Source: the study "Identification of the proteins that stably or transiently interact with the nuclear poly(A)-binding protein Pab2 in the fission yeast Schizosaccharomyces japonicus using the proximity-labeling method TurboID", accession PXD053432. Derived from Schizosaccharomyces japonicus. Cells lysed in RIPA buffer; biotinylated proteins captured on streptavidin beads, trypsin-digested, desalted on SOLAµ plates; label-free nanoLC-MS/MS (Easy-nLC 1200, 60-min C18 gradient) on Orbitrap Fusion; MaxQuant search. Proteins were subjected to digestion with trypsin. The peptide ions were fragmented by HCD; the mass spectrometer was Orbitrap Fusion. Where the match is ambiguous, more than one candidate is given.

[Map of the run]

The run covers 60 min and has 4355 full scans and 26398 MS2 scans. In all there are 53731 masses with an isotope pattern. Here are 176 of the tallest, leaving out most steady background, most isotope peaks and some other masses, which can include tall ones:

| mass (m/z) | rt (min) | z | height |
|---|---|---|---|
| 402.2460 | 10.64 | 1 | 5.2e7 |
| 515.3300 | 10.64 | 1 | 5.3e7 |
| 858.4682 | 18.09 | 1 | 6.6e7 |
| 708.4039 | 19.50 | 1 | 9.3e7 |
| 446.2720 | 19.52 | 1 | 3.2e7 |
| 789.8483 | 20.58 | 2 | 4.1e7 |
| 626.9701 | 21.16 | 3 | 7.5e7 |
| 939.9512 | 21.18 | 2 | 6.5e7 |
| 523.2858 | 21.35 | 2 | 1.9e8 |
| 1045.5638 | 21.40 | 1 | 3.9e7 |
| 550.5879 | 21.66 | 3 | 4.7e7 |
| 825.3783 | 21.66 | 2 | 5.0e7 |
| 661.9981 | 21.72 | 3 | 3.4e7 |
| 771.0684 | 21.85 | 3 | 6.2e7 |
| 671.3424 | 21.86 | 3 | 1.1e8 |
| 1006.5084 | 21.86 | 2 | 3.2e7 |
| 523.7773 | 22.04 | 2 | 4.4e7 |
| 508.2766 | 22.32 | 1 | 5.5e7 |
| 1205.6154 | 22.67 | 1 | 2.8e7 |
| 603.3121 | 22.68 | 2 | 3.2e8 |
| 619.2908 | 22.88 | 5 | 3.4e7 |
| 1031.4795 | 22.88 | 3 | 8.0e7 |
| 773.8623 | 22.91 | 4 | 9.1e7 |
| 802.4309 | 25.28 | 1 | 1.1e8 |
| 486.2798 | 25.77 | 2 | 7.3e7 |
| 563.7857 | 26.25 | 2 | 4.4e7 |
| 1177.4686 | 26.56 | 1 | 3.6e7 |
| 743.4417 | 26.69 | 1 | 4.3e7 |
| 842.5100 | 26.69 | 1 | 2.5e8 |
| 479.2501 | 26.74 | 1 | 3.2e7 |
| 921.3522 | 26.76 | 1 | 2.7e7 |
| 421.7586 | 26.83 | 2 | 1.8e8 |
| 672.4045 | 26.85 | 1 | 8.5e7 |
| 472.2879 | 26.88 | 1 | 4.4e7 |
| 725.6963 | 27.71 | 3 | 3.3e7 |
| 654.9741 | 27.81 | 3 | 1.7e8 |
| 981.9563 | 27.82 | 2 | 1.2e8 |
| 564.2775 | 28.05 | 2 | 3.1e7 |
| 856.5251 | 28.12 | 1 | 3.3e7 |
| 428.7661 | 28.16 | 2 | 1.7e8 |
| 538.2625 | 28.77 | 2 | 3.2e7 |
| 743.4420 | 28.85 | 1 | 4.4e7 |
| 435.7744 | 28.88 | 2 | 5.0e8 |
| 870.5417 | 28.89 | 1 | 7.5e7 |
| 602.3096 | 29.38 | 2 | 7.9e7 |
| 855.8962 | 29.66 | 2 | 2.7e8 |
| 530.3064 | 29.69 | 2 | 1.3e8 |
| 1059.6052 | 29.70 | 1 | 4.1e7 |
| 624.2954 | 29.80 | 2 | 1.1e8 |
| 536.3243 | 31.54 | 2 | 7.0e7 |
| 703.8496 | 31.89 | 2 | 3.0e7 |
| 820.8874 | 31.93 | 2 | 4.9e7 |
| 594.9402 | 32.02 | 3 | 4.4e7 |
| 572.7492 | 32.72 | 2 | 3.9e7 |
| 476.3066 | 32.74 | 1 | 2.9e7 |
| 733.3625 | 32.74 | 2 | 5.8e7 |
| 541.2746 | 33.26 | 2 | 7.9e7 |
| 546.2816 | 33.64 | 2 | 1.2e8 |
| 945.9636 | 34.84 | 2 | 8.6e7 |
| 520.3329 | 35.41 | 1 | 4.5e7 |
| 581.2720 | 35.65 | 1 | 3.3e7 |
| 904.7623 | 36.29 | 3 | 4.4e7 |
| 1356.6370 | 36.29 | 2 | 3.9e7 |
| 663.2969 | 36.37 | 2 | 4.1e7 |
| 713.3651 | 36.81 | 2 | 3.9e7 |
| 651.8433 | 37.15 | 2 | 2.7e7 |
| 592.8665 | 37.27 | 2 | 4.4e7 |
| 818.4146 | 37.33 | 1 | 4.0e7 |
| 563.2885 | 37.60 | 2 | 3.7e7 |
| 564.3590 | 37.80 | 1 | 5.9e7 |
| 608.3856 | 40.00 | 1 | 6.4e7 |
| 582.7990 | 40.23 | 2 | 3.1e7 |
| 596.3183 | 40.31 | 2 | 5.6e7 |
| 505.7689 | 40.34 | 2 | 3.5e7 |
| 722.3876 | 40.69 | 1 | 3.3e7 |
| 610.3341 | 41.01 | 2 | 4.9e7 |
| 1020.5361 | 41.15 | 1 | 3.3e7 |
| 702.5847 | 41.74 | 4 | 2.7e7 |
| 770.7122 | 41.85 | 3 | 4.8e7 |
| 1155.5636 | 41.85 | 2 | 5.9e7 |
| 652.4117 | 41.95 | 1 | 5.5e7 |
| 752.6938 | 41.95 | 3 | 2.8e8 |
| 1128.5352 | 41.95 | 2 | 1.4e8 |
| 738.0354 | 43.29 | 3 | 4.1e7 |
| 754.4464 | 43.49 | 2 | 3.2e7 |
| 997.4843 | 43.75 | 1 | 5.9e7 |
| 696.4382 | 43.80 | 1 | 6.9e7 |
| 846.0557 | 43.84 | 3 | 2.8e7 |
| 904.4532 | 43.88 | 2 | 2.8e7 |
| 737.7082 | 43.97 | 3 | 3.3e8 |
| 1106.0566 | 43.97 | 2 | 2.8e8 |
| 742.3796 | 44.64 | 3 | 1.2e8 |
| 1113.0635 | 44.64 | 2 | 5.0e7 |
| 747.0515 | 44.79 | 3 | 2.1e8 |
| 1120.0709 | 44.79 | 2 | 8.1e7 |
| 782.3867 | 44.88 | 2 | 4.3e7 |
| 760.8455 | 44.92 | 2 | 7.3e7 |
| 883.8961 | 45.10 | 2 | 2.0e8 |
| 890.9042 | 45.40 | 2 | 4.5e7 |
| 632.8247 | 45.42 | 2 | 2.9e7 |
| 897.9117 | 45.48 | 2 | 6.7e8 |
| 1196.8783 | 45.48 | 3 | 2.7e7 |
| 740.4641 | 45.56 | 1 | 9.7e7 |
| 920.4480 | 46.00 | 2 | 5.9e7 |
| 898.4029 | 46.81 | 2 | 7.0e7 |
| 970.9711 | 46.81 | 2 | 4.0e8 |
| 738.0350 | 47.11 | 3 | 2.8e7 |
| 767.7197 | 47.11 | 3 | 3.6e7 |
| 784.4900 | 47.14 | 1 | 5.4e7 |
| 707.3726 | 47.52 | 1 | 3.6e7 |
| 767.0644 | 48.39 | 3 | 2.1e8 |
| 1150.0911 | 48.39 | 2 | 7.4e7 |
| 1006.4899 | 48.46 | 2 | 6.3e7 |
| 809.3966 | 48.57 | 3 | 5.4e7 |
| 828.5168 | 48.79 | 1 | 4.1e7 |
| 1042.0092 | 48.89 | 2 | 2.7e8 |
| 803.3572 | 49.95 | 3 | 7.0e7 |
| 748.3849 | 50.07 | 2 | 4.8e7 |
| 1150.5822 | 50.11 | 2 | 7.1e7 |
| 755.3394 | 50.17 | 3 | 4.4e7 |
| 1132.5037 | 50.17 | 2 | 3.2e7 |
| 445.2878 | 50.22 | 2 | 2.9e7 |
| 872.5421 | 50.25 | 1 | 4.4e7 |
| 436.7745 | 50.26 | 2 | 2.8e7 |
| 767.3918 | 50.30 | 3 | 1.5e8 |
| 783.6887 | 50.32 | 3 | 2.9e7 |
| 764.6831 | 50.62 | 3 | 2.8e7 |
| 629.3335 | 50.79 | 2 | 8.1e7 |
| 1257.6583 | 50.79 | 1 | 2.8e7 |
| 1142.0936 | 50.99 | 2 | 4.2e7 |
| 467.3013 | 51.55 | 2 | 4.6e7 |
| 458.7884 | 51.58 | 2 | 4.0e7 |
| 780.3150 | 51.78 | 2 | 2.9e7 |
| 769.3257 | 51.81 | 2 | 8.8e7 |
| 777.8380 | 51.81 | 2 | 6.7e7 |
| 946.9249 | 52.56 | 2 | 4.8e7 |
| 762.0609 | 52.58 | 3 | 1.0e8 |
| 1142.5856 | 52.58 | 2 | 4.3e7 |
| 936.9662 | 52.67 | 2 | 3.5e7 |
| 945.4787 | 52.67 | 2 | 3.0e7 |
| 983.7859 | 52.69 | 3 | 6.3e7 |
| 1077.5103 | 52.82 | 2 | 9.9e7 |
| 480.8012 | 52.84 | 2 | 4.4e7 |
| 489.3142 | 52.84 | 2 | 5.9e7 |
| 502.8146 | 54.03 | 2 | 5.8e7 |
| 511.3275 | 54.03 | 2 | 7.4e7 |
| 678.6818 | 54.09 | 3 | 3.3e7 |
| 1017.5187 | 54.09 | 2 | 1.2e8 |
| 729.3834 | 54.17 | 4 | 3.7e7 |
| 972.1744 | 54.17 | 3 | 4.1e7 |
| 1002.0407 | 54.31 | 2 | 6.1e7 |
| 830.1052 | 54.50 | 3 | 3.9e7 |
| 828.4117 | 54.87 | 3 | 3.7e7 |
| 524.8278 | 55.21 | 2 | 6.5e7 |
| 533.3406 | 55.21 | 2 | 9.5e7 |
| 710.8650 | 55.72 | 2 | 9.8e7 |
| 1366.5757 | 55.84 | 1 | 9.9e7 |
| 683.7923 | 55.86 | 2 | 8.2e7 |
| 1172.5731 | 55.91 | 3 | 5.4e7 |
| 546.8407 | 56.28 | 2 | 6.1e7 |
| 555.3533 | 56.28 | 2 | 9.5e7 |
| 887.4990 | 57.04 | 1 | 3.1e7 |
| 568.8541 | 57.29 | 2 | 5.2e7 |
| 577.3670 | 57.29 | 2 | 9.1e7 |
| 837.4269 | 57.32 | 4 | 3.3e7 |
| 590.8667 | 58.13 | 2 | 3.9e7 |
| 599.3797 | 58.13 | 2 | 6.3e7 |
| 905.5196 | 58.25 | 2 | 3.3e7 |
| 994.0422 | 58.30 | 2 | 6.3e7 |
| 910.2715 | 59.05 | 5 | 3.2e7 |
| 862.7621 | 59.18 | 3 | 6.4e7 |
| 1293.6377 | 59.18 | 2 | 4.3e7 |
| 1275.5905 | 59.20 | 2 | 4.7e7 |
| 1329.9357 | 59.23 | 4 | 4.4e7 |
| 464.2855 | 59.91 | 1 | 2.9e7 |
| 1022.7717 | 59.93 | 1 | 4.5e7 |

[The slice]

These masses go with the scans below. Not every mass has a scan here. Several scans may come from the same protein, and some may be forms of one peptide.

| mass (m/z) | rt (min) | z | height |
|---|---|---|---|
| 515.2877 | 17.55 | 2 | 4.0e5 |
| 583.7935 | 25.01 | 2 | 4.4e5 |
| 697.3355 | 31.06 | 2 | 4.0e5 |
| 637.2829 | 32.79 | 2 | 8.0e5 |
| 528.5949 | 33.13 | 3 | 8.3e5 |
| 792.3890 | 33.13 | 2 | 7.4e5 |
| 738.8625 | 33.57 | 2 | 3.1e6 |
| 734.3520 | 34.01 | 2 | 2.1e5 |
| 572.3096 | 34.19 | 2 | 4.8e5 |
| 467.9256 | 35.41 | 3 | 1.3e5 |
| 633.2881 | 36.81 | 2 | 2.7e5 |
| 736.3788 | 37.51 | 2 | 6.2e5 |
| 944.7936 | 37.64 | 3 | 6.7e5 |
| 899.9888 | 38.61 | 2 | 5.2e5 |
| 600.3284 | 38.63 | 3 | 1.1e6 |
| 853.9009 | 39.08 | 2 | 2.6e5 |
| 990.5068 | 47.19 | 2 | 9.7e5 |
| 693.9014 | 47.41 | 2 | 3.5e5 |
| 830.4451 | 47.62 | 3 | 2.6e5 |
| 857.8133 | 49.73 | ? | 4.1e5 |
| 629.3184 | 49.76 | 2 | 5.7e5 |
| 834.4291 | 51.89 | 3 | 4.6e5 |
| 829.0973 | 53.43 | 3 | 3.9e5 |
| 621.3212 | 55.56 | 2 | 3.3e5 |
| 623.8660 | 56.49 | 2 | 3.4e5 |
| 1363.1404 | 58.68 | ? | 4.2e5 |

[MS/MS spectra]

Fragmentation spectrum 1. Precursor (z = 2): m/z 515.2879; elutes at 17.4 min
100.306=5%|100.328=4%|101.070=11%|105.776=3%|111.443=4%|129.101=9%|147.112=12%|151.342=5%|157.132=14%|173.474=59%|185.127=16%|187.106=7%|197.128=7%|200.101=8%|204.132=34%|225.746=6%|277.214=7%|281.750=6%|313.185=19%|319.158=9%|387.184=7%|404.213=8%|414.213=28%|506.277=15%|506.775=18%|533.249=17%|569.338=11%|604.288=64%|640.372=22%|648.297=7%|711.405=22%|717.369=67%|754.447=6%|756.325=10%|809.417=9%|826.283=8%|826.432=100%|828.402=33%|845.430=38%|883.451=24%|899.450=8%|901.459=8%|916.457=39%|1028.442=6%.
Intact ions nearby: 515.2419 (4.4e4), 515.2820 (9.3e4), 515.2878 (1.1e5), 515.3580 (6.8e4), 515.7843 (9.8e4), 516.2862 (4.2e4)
Rank 1: RLEGLAADGK
Est. probability: 99%
Not ruled out: none in contention
Protein: Phosphotransferase (hxk2, B6K6Z4)
Ion assignments: y1-H2O = 129.101, y1 = 147.112, y2-NH3 = 187.106, y2 = 204.132, int. GLAA = 313.185, y3 = 319.158, precursor-H2O^2 = 506.277, precursor-NH3^2 = 506.775, b5 = 569.338, b6 = 640.372, b7 = 711.405, b8-NH3 = 809.417, b8 = 826.432, b9 = 883.451

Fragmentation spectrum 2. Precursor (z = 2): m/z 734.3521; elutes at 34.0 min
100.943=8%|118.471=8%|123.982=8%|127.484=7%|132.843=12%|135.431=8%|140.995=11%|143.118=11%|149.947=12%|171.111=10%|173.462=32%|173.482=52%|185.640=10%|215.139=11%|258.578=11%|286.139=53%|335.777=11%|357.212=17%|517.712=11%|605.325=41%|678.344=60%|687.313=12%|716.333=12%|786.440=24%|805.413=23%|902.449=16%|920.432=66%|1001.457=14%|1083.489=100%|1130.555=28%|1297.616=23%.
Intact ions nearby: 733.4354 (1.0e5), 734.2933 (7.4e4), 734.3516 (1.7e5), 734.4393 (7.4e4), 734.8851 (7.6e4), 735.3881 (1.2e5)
Rank 1: GIDVYDAEGNSLSK
Est. probability: 90%
Not ruled out: none in contention
Protein: Sidoreflexin (fsf1, B6K782)
Ion assignments: a2 = 143.118, b2 = 171.111, b3 = 286.139, y6 = 605.325, b7-H2O = 716.333, y8 = 805.413, y9 = 920.432, y10 = 1083.489, y12 = 1297.616

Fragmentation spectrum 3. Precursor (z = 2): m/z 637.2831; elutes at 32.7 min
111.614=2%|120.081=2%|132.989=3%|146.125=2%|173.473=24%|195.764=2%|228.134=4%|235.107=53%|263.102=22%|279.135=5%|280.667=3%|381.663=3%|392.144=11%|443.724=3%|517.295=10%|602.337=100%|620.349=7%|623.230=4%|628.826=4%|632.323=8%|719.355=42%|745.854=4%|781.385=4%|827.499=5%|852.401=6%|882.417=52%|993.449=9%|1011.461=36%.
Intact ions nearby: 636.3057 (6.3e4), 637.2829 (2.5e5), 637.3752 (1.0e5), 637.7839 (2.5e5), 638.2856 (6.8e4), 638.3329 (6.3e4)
Rank 1: DFEYSDEQLK
Est. probability: 99%
Not ruled out: none in contention
Protein: Phosphotransferase (hxk2, B6K6Z4)
Ion assignments: immonium F = 120.081, a2 = 235.107, b2 = 263.102, b3 = 392.144, y4 = 517.295, y5 = 632.323, y6 = 719.355, y7 = 882.417, y8-H2O = 993.449, y8 = 1011.461

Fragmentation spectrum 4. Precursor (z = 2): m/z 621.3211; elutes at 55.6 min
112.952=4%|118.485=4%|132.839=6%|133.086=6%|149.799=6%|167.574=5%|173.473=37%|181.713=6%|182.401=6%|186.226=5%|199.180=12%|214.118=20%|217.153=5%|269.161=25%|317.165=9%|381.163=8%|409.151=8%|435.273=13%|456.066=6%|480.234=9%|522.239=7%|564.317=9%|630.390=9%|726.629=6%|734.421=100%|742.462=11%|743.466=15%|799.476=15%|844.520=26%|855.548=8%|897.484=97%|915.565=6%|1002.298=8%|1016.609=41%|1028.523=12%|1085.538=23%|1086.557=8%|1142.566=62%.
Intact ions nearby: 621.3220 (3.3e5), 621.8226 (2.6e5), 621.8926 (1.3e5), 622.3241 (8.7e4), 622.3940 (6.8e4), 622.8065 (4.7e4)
Rank 1: VGGMYLGELFR
Est. probability: 99%
Not ruled out: none in contention
Protein: Phosphotransferase (hxk2, B6K6Z4)
Ion assignments: b3 = 214.118, int. GGMY = 409.151, y3 = 435.273, y4 = 564.317, y6 = 734.421, y7 = 897.484, y8 = 1028.523, y9 = 1085.538, y10 = 1142.566

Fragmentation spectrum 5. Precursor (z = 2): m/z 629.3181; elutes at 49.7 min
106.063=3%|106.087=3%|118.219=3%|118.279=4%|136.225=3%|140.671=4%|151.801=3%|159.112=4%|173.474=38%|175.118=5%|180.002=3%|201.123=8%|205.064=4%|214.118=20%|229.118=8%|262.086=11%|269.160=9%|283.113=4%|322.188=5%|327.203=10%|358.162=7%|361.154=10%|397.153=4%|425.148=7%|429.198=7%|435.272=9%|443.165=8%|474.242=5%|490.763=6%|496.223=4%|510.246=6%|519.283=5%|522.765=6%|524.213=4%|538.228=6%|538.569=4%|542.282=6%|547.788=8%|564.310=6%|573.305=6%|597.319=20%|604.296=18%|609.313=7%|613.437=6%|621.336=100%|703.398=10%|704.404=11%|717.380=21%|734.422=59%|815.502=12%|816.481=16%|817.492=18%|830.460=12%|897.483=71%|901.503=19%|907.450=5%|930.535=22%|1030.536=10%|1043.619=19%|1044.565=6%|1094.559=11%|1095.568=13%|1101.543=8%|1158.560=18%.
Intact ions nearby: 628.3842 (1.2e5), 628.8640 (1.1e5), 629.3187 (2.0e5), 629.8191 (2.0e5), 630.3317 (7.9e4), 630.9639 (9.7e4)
Relative to scan 4, this peptide measures about 15.99 Da heavier. Recurring here: that scan's b3, y3, y4, y6 and y7. Moved by the same mass: that scan's y9 to 1101.543, y10 to 1158.560.
Rank 1: VGGM(ox)YLGELFR
Est. probability: 99%
Not ruled out: none in contention
Protein: Phosphotransferase (hxk2, B6K6Z4)
Ion assignments: y1 = 175.118, int. GM(ox) = 205.064, b3 = 214.118, int. GGM(ox) = 262.086, y2 = 322.188, b4 = 361.154, int. GGM(ox)Y = 425.148, y3 = 435.272, y8-CH4SO^2 = 490.763, a5 = 496.223, y8^2 = 522.765, b5 = 524.213, y4 = 564.310, b6-CH4SO = 573.305, precursor-CH4SO^2 = 597.319, y5 = 621.336, y6 = 734.422, y7 = 897.483, y10-CH4SO = 1094.559, y10-CH4SO 13C = 1095.568, y9 = 1101.543, y10 = 1158.560
Looks chimeric with: DLEALIAEGAEK [z=2] - b2 = 229.118, b3 = 358.162, b4 = 429.198, b5 = 542.282, y6 = 604.296, y7 = 717.380, y8 = 830.460, y9 = 901.503, y10 = 1030.536

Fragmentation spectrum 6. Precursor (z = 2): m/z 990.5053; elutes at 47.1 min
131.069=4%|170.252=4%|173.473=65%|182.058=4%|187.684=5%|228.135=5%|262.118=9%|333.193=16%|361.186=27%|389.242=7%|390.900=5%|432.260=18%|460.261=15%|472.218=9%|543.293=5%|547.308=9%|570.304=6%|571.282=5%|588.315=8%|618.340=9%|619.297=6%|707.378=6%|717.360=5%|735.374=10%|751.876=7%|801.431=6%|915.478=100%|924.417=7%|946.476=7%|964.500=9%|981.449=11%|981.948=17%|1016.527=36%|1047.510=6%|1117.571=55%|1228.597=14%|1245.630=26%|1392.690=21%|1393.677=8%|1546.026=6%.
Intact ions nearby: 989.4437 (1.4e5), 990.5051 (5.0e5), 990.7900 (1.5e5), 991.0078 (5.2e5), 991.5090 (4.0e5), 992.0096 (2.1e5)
Rank 1: GFGVVQFQTTPEAASAIEK
Est. probability: 99%
Not ruled out: none in contention
Protein: RNA-binding protein (hrb1, B6JY70)
Ion assignments: int. VQ = 228.135, b3 = 262.118, a4 = 333.193, b4 = 361.186, y3 = 389.242, a5 = 432.260, b5 = 460.261, y5 = 547.308, b6-H2O = 570.304, b6-NH3 = 571.282, b6 = 588.315, y6 = 618.340, b7-H2O = 717.360, b7 = 735.374, y14-H2O^2 = 751.876, y9 = 915.478, b9-H2O = 946.476, b9 = 964.500, y10 = 1016.527, b10-H2O = 1047.510, y11 = 1117.571, y12-NH3 = 1228.597, y12 = 1245.630, y13 = 1392.690

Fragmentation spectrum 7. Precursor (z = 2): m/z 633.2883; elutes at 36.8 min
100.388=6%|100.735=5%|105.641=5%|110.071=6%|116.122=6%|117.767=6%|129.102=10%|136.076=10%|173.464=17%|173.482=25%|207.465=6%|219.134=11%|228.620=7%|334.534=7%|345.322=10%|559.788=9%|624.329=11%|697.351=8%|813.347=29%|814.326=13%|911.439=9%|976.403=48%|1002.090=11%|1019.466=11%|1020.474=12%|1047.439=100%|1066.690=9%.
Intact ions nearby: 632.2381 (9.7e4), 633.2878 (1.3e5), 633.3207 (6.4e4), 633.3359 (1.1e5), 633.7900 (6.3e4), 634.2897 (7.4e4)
Rank 1: KYFDSGDYALS
Est. probability: 75%
Not ruled out: none in contention
Protein: mRNA stability protein (igo1, B6K3W5), if the peptide is right
Ion assignments: immonium Y = 136.076, y2 = 219.134, b7 = 813.347, b8 = 976.403, b9 = 1047.439

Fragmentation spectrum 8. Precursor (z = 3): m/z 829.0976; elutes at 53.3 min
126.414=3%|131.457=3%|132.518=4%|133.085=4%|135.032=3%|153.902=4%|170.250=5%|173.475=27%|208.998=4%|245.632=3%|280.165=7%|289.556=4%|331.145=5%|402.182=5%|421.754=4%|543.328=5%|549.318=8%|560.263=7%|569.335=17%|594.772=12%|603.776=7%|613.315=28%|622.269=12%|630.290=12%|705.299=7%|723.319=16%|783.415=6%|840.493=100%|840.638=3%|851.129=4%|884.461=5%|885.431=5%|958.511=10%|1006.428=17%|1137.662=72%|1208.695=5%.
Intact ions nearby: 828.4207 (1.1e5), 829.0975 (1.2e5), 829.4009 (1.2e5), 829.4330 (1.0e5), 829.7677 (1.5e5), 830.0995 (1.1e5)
Rank 1: MGAAAGYTPADLSAAPTVPSLSALPR
Est. probability: 90%
Not ruled out: none in contention
Protein: RNA-binding protein (hrb1, B6JY70)
Ion assignments: b4 = 331.145, b5 = 402.182, y5 = 543.328, y11^2 = 569.335, b7 = 622.269, b8-H2O = 705.299, b8 = 723.319, y8 = 840.493, b11 = 1006.428, y11 = 1137.662, y12 = 1208.695

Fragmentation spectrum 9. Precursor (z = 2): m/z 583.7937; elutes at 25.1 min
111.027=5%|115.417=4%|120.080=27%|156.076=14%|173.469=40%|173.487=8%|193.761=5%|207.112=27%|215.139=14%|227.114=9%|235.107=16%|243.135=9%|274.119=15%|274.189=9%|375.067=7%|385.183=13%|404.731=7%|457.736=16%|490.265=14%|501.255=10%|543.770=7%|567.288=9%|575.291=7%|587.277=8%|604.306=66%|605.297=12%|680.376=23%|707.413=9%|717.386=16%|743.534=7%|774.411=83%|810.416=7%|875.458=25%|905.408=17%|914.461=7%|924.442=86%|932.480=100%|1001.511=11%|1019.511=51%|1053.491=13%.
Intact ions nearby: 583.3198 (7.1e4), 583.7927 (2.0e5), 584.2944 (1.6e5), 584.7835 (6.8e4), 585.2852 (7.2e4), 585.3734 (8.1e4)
Rank 1: FSGTGINSEVR
Est. probability: 99%
Not ruled out: none in contention
Protein: RNA-binding protein (hrb1, B6JY70)
Ion assignments: immonium F = 120.080, a2 = 207.112, b2 = 235.107, b3-H2O = 274.119, y2 = 274.189, y9-H2O^2 = 457.736, y4 = 490.265, y10-H2O^2 = 501.255, y5-NH3 = 587.277, y5 = 604.306, y6 = 717.386, y7 = 774.411, y8 = 875.458, y9-H2O = 914.461, y9 = 932.480, y10-H2O = 1001.511, y10 = 1019.511

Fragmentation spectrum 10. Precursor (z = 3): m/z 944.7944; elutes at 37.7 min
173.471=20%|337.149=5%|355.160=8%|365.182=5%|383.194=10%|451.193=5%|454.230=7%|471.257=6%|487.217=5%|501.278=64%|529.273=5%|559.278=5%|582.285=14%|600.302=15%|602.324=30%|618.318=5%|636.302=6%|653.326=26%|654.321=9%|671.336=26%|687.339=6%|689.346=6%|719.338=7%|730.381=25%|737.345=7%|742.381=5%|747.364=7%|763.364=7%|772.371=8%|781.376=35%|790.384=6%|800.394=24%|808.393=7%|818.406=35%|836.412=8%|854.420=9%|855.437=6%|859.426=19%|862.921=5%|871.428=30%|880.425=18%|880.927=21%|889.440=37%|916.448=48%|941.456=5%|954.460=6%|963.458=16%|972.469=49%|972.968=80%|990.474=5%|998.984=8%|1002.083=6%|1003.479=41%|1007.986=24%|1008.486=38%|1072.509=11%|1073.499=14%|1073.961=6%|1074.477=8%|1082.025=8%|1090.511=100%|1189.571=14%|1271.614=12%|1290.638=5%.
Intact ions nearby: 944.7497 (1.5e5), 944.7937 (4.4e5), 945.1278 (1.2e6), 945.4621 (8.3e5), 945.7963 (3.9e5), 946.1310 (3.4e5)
Rank 1: EAAAGSLAFAPSPTPSSTVSSGEQTPTQR
Est. probability: 99%
Not ruled out: none in contention
Protein: mRNA stability protein (igo1, B6K3W5)
Ion assignments: int. PSPT = 383.194, b6 = 487.217, y4 = 501.278, b7-H2O = 582.285, b7 = 600.302, y5 = 602.324, b8-H2O = 653.326, b8 = 671.336, y6 = 730.381, y15-H2O^2 = 772.371, y15^2 = 781.376, b9-H2O = 800.394, b9 = 818.406, y26^3 = 854.420, y7 = 859.426, b10-H2O = 871.428, y17^2 = 880.425, y17^2 13C = 880.927, b10 = 889.440, y8 = 916.448, y19-H2O^2 = 963.458, y19^2 = 972.469, y19^2 13C = 972.968, y20-H2O^2 = 998.984, y9 = 1003.479, y20^2 = 1007.986, y20^2 13C = 1008.486, y10-H2O = 1072.509, y10 = 1090.511, y11 = 1189.571, b14 = 1271.614, y12 = 1290.638

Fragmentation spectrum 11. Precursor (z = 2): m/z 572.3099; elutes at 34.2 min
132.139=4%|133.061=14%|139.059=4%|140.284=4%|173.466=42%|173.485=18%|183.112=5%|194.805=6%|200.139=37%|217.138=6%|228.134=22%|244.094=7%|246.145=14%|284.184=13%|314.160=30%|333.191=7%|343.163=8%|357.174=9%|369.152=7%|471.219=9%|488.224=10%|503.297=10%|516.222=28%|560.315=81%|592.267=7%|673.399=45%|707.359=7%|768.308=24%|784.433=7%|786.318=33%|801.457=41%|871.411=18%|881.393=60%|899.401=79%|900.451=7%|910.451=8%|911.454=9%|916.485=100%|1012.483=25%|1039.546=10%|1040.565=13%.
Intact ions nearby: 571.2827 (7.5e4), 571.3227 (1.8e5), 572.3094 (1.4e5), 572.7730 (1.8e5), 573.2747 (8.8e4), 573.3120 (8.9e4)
Rank 1: NLDQLGGIASR
Est. probability: 99%
Not ruled out: none in contention
Protein: SNAP-25 ue, t-SNARE component Sec9 (sec9, B6JWP8)
Ion assignments: a2 = 200.139, b2 = 228.134, int. DQ = 244.094, y3 = 333.191, b3 = 343.163, int. LDQ = 357.174, b4 = 471.219, y5 = 503.297, y6 = 560.315, y7 = 673.399, y8-NH3 = 784.433, y8 = 801.457, y9 = 916.485

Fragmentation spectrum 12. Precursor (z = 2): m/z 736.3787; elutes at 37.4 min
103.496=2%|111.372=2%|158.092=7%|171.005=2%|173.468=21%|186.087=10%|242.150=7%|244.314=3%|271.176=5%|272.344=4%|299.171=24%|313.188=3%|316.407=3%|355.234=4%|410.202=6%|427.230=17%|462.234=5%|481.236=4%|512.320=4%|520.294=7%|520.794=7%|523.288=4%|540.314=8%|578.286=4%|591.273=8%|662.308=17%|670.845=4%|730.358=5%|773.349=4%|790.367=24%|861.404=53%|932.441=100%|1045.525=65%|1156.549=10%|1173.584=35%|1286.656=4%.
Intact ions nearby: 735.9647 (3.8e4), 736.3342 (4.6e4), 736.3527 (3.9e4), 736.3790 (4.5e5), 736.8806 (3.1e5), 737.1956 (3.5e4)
Rank 1: NALQIAAQAEETGR
Est. probability: 99%
Not ruled out: none in contention
Protein: SNAP-25 ue, t-SNARE component Sec9 (sec9, B6JWP8)
Ion assignments: a2 = 158.092, b2 = 186.087, int. LQ = 242.150, a3 = 271.176, b3 = 299.171, int. ALQ = 313.188, int. LQI = 355.234, b4-NH3 = 410.202, b4 = 427.230, y4 = 462.234, a5 = 512.320, b5-NH3 = 523.288, b5 = 540.314, y11-H2O^2 = 578.286, y5 = 591.273, y6 = 662.308, y13-NH3^2 = 670.845, y7 = 790.367, y8 = 861.404, y9 = 932.441, y10 = 1045.525, y11-NH3 = 1156.549, y11 = 1173.584, y12 = 1286.656

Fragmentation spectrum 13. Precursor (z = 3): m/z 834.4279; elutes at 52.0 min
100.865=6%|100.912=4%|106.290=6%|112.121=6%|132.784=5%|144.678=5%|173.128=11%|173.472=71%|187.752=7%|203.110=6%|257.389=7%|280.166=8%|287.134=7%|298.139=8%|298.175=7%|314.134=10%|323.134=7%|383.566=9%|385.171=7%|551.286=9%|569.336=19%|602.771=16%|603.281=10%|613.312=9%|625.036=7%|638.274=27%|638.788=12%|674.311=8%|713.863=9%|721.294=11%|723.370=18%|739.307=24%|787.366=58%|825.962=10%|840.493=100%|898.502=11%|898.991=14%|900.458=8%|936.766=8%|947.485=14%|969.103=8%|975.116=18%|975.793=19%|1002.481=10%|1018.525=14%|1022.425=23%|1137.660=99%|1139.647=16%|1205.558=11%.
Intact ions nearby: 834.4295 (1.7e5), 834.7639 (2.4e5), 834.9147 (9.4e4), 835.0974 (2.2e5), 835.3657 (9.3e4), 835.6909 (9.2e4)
Against scan 8, the neutral mass is about 15.99 Da heavier. Shared peaks include that scan's y8, y11 and y11^2. Moved by the same mass: scan 8's b8 to 739.307, b11 to 1022.425.
Rank 1: M(ox)GAAAGYTPADLSAAPTVPSLSALPR
Est. probability: 60%
Not ruled out: none in contention
Protein: RNA-binding protein (hrb1, B6JY70), if the peptide is right
Ion assignments: int. PTV-H2O = 280.166, int. PTV = 298.175, int. TPAD = 385.171, y11^2 = 569.336, b8-H2O = 721.294, b8 = 739.307, y8 = 840.493, b11 = 1022.425, y11 = 1137.660

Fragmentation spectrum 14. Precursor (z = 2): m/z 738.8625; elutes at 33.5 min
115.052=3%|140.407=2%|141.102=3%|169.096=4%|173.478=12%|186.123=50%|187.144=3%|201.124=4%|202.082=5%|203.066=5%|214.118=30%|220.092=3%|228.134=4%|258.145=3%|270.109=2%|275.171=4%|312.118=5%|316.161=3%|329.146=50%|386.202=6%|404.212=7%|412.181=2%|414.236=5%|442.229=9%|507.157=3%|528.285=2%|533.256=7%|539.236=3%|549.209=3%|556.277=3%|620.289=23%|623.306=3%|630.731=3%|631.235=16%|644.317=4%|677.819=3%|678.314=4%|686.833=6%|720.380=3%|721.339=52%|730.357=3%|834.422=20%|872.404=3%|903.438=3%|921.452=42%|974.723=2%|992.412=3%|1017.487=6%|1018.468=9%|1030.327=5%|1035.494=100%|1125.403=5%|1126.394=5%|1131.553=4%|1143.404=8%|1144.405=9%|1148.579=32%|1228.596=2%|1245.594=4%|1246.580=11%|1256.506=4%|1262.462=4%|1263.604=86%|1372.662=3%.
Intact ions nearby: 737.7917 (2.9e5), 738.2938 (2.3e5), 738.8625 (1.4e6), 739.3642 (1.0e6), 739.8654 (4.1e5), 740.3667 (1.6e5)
Rank 1: NVDINSLTSEEQK
Est. probability: 99%
Not ruled out: none in contention
Protein: mRNA stability protein (igo1, B6K3W5)
Ion assignments: a2 = 186.123, int. SL = 201.124, int. NS = 202.082, b2 = 214.118, int. IN = 228.134, y2-NH3 = 258.145, y2 = 275.171, b3-NH3 = 312.118, b3 = 329.146, y3-H2O = 386.202, y3 = 404.212, a4 = 414.236, b4 = 442.229, y4 = 533.256, b5 = 556.277, y5 = 620.289, y11-H2O^2 = 623.306, y6 = 721.339, y7 = 834.422, y8-H2O = 903.438, y8 = 921.452, y9-H2O = 1017.487, y9-NH3 = 1018.468, y9 = 1035.494, y10-NH3 = 1131.553, y10 = 1148.579, y11-H2O = 1245.594, y11-NH3 = 1246.580, y11 = 1263.604

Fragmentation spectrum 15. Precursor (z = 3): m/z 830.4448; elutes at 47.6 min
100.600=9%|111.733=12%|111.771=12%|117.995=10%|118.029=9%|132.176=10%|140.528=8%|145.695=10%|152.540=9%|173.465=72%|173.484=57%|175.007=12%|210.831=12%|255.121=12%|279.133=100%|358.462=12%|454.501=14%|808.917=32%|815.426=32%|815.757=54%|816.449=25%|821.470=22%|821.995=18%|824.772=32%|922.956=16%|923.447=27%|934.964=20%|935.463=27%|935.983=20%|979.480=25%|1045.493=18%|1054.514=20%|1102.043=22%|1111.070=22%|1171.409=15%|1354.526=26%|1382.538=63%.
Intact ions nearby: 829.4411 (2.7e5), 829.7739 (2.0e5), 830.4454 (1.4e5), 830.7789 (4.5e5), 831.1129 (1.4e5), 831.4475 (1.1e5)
Rank 1: unassigned

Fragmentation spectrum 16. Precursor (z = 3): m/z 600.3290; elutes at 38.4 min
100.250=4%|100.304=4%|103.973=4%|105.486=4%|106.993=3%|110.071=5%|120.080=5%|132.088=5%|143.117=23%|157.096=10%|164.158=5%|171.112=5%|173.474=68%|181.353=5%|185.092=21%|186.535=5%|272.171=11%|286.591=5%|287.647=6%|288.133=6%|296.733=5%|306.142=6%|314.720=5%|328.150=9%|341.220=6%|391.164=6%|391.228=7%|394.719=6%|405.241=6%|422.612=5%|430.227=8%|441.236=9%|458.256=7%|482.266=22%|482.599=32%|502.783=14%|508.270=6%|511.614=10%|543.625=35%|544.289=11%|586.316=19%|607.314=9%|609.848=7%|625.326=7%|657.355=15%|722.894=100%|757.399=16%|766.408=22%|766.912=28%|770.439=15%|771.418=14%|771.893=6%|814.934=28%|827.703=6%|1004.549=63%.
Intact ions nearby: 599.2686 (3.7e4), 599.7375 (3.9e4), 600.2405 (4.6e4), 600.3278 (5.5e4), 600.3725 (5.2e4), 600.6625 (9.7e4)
Rank 1: GIPSPETIPHLAPSASPK
Est. probability: 90%
Not ruled out: none in contention
Protein: mRNA stability protein (igo1, B6K3W5)
Ion assignments: immonium H = 110.071, a2 = 143.117, y3-H2O^2 = 157.096, b2 = 171.112, int. PS = 185.092, int. PET = 328.150, int. PETI = 441.236, y10^2 = 502.783, y16^3 = 543.625, y6 = 586.316, y12^2 = 609.848, y7 = 657.355, y14^2 = 722.894, y15-H2O^2 = 757.399, y15^2 = 766.408, y15^2 13C = 766.912, y8 = 770.439, y16^2 = 814.934, y10 = 1004.549

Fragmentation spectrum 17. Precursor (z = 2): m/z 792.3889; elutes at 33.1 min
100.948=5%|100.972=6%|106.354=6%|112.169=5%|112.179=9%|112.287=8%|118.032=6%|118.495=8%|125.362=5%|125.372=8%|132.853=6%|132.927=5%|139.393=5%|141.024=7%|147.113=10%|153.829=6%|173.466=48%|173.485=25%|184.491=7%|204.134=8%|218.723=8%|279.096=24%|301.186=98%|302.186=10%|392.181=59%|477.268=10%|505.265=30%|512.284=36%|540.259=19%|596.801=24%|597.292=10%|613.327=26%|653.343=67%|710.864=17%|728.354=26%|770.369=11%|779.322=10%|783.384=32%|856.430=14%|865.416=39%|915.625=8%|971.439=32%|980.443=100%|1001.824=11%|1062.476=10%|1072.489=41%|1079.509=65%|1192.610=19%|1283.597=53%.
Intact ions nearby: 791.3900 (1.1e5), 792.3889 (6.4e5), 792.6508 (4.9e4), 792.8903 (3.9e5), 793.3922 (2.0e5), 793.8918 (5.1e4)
Rank 1: YDLLVDHDTPNPGK
Est. probability: 99%
Not ruled out: none in contention
Protein: Phosphotransferase (hxk2, B6K6Z4)
Ion assignments: y1 = 147.113, y2 = 204.134, b2 = 279.096, y3 = 301.186, b3 = 392.181, a4 = 477.268, b4 = 505.265, y5 = 512.284, y10^2 = 540.259, y11^2 = 596.801, y6 = 613.327, y12^2 = 653.343, y13^2 = 710.864, y7 = 728.354, precursor-H2O^2 = 783.384, b7 = 856.430, y8 = 865.416, b8 = 971.439, y9 = 980.443, y10-NH3 = 1062.476, b9 = 1072.489, y10 = 1079.509, y11 = 1192.610, b11 = 1283.597

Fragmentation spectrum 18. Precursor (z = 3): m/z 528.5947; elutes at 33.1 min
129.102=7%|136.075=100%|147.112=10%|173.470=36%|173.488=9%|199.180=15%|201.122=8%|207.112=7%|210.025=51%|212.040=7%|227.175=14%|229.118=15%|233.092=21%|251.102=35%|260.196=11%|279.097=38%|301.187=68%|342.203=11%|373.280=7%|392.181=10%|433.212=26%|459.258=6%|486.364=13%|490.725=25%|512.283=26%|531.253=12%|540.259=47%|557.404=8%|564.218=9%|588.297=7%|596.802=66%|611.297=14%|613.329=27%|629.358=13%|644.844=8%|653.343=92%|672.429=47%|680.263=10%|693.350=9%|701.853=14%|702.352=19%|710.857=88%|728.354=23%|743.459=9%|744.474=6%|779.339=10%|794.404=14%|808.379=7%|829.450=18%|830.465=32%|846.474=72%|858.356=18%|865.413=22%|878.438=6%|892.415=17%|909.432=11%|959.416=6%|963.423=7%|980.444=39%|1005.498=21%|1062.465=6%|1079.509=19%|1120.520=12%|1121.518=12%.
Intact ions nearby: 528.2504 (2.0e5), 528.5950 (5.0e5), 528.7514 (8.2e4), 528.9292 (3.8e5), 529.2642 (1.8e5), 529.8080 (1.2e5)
Same neutral mass as scan 17, at another charge and at about the same time. The peaks in common include scan 17's y7, y8, y9, y10, y10^2, y11^2, y12^2 and y13^2.
Rank 1: YDLLVDHDTPNPGK
Est. probability: 99%
Not ruled out: none in contention
Protein: Phosphotransferase (hxk2, B6K6Z4)
Ion assignments: y1-H2O = 129.102, immonium Y = 136.075, y1 = 147.112, int. LL-CO = 199.180, int. DL-CO = 201.122, int. LL = 227.175, int. DL = 229.118, a2 = 251.102, b2 = 279.097, y3 = 301.187, int. DLL = 342.203, b3 = 392.181, y8^2 = 433.212, y9^2 = 490.725, y5 = 512.283, y10-H2O^2 = 531.253, y10^2 = 540.259, y11^2 = 596.802, y6 = 613.329, y12^2 = 653.343, y13-H2O^2 = 701.853, y13-H2O^2 13C = 702.352, y13^2 = 710.857, y7 = 728.354, y8 = 865.413, y9-NH3 = 963.423, y9 = 980.444, y10 = 1079.509

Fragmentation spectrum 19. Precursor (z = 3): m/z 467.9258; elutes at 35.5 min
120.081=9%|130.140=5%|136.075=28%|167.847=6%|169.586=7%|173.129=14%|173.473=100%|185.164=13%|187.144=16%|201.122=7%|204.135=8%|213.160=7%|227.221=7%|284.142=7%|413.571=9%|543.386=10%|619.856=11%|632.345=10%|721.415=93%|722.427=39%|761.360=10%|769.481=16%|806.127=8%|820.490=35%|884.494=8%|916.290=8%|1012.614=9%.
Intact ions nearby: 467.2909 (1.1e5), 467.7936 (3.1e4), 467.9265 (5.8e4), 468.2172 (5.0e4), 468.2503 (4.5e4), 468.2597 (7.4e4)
Rank 1: YPEKDPELLLGK
Est. probability: 99%
Not ruled out: none in contention
Protein: RNA-binding protein (hrb1, B6JY70)
Ion assignments: immonium Y = 136.075, y2 = 204.135, y11^3 = 413.571, y5 = 543.386, y11^2 = 619.856, y7 = 769.481, y9 = 1012.614

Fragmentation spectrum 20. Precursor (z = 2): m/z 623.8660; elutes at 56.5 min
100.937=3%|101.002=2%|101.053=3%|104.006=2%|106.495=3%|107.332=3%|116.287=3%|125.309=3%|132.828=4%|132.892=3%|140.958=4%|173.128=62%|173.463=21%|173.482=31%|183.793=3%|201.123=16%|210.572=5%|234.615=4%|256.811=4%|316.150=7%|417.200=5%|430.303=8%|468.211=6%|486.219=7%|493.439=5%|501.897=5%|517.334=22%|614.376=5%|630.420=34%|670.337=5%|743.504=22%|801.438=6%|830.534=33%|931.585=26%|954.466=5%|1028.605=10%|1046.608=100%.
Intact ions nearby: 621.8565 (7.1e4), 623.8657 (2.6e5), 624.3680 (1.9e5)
Rank 1: SIDTSILSAIVK
Est. probability: 99%
Not ruled out: none in contention
Protein: Phosphotransferase (hxk2, B6K6Z4)
Ion assignments: a2 = 173.128, b2 = 201.123, b3 = 316.150, b4 = 417.200, y4 = 430.303, b5-H2O = 486.219, y5 = 517.334, y6 = 630.420, y7 = 743.504, y8 = 830.534, y9 = 931.585, y10-H2O = 1028.605, y10 = 1046.608

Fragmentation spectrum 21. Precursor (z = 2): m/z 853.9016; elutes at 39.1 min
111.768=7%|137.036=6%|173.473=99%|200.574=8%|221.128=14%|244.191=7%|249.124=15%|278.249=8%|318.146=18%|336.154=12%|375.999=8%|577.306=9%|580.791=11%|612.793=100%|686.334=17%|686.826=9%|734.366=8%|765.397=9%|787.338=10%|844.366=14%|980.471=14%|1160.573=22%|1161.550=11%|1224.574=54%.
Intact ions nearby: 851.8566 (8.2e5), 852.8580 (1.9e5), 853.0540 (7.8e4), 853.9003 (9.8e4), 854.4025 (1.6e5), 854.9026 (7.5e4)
Rank 1: TFSFPM(ox)SQTSITESK
Est. probability: 90%
Not ruled out: none in contention
Protein: Phosphotransferase (hxk2, B6K6Z4)
Ion assignments: a2 = 221.128, b2 = 249.124, b3-H2O = 318.146, b3 = 336.154, y11-CH4SO^2 = 580.791, y11^2 = 612.793, y12^2 = 686.334, y7 = 765.397, y9 = 980.471, y11-CH4SO = 1160.573, y11 = 1224.574

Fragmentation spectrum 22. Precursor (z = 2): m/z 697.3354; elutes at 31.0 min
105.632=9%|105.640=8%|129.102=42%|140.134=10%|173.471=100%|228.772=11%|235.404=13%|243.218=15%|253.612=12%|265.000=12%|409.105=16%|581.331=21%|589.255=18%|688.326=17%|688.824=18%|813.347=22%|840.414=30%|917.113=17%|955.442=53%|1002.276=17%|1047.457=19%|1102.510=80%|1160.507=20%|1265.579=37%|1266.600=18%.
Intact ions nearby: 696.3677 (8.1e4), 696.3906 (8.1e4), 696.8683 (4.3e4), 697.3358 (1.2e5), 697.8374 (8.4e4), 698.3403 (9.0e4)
Rank 1: KYFDSGDYALSK
Est. probability: 99%
Not ruled out: none in contention
Protein: mRNA stability protein (igo1, B6K3W5)
Ion assignments: y1-H2O = 129.102, y5 = 581.331, precursor-H2O^2 = 688.326, precursor-NH3^2 = 688.824, b7 = 813.347, y8 = 840.414, y9 = 955.442, b9 = 1047.457, y10 = 1102.510, y11 = 1265.579

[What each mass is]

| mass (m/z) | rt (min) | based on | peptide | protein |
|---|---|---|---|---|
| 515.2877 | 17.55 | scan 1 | RLEGLAADGK | hxk2 |
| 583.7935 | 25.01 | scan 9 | FSGTGINSEVR | hrb1 |
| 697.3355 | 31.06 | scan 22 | KYFDSGDYALSK | igo1 |
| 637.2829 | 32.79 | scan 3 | DFEYSDEQLK | hxk2 |
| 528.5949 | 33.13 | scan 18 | YDLLVDHDTPNPGK | hxk2 |
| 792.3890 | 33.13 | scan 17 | YDLLVDHDTPNPGK | hxk2 |
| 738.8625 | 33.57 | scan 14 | NVDINSLTSEEQK | igo1 |
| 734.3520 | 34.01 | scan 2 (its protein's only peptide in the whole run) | GIDVYDAEGNSLSK | fsf1 (rests on one peptide) |
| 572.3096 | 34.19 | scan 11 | NLDQLGGIASR | sec9 |
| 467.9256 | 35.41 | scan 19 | YPEKDPELLLGK | hrb1 |
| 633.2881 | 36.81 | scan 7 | KYFDSGDYALS (uncertain) | igo1, if the peptide is right |
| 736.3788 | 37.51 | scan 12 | NALQIAAQAEETGR | sec9 |
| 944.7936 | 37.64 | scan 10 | EAAAGSLAFAPSPTPSSTVSSGEQTPTQR | igo1 |
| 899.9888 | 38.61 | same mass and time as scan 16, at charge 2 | GIPSPETIPHLAPSASPK | igo1 |
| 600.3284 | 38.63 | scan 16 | GIPSPETIPHLAPSASPK | igo1 |
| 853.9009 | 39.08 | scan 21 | TFSFPM(ox)SQTSITESK | hxk2 |
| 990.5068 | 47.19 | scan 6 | GFGVVQFQTTPEAASAIEK | hrb1 |
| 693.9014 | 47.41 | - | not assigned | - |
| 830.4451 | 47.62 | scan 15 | not assigned | - |
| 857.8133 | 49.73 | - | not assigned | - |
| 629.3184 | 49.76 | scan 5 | VGGM(ox)YLGELFR | hxk2 |
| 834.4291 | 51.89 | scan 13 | M(ox)GAAAGYTPADLSAAPTVPSLSALPR (uncertain) | hrb1, if the peptide is right |
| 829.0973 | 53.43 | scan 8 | MGAAAGYTPADLSAAPTVPSLSALPR | hrb1 |
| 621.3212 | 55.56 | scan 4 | VGGMYLGELFR | hxk2 |
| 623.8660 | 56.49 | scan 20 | SIDTSILSAIVK | hxk2 |
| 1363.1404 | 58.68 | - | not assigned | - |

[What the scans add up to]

- Scans 1, 3, 4, 5, 17, 18, 20 and 21: 6 peptides of Phosphotransferase (hxk2, B6K6Z4). These scans cover residues 15-24, 34-43, 142-156, 266-279, 286-296 and 322-333 of its 454 residues.
- Scans 6, 8, 9 and 19: 4 peptides of RNA-binding protein (hrb1, B6JY70). These scans cover residues 69-80, 169-179, 368-386 and 430-455 of its 535 residues. Scan 13 may belong here too.
- Scans 10, 14, 16 and 22: 4 peptides of mRNA stability protein (igo1, B6K3W5). These scans cover residues 9-21, 45-56, 71-88 and 108-136 of its 140 residues. Scan 7 may belong here too.
- Scans 11 and 12: 2 peptides of SNAP-25 ue, t-SNARE component Sec9 (sec9, B6JWP8). These scans cover residues 173-186 and 322-332 of its 376 residues.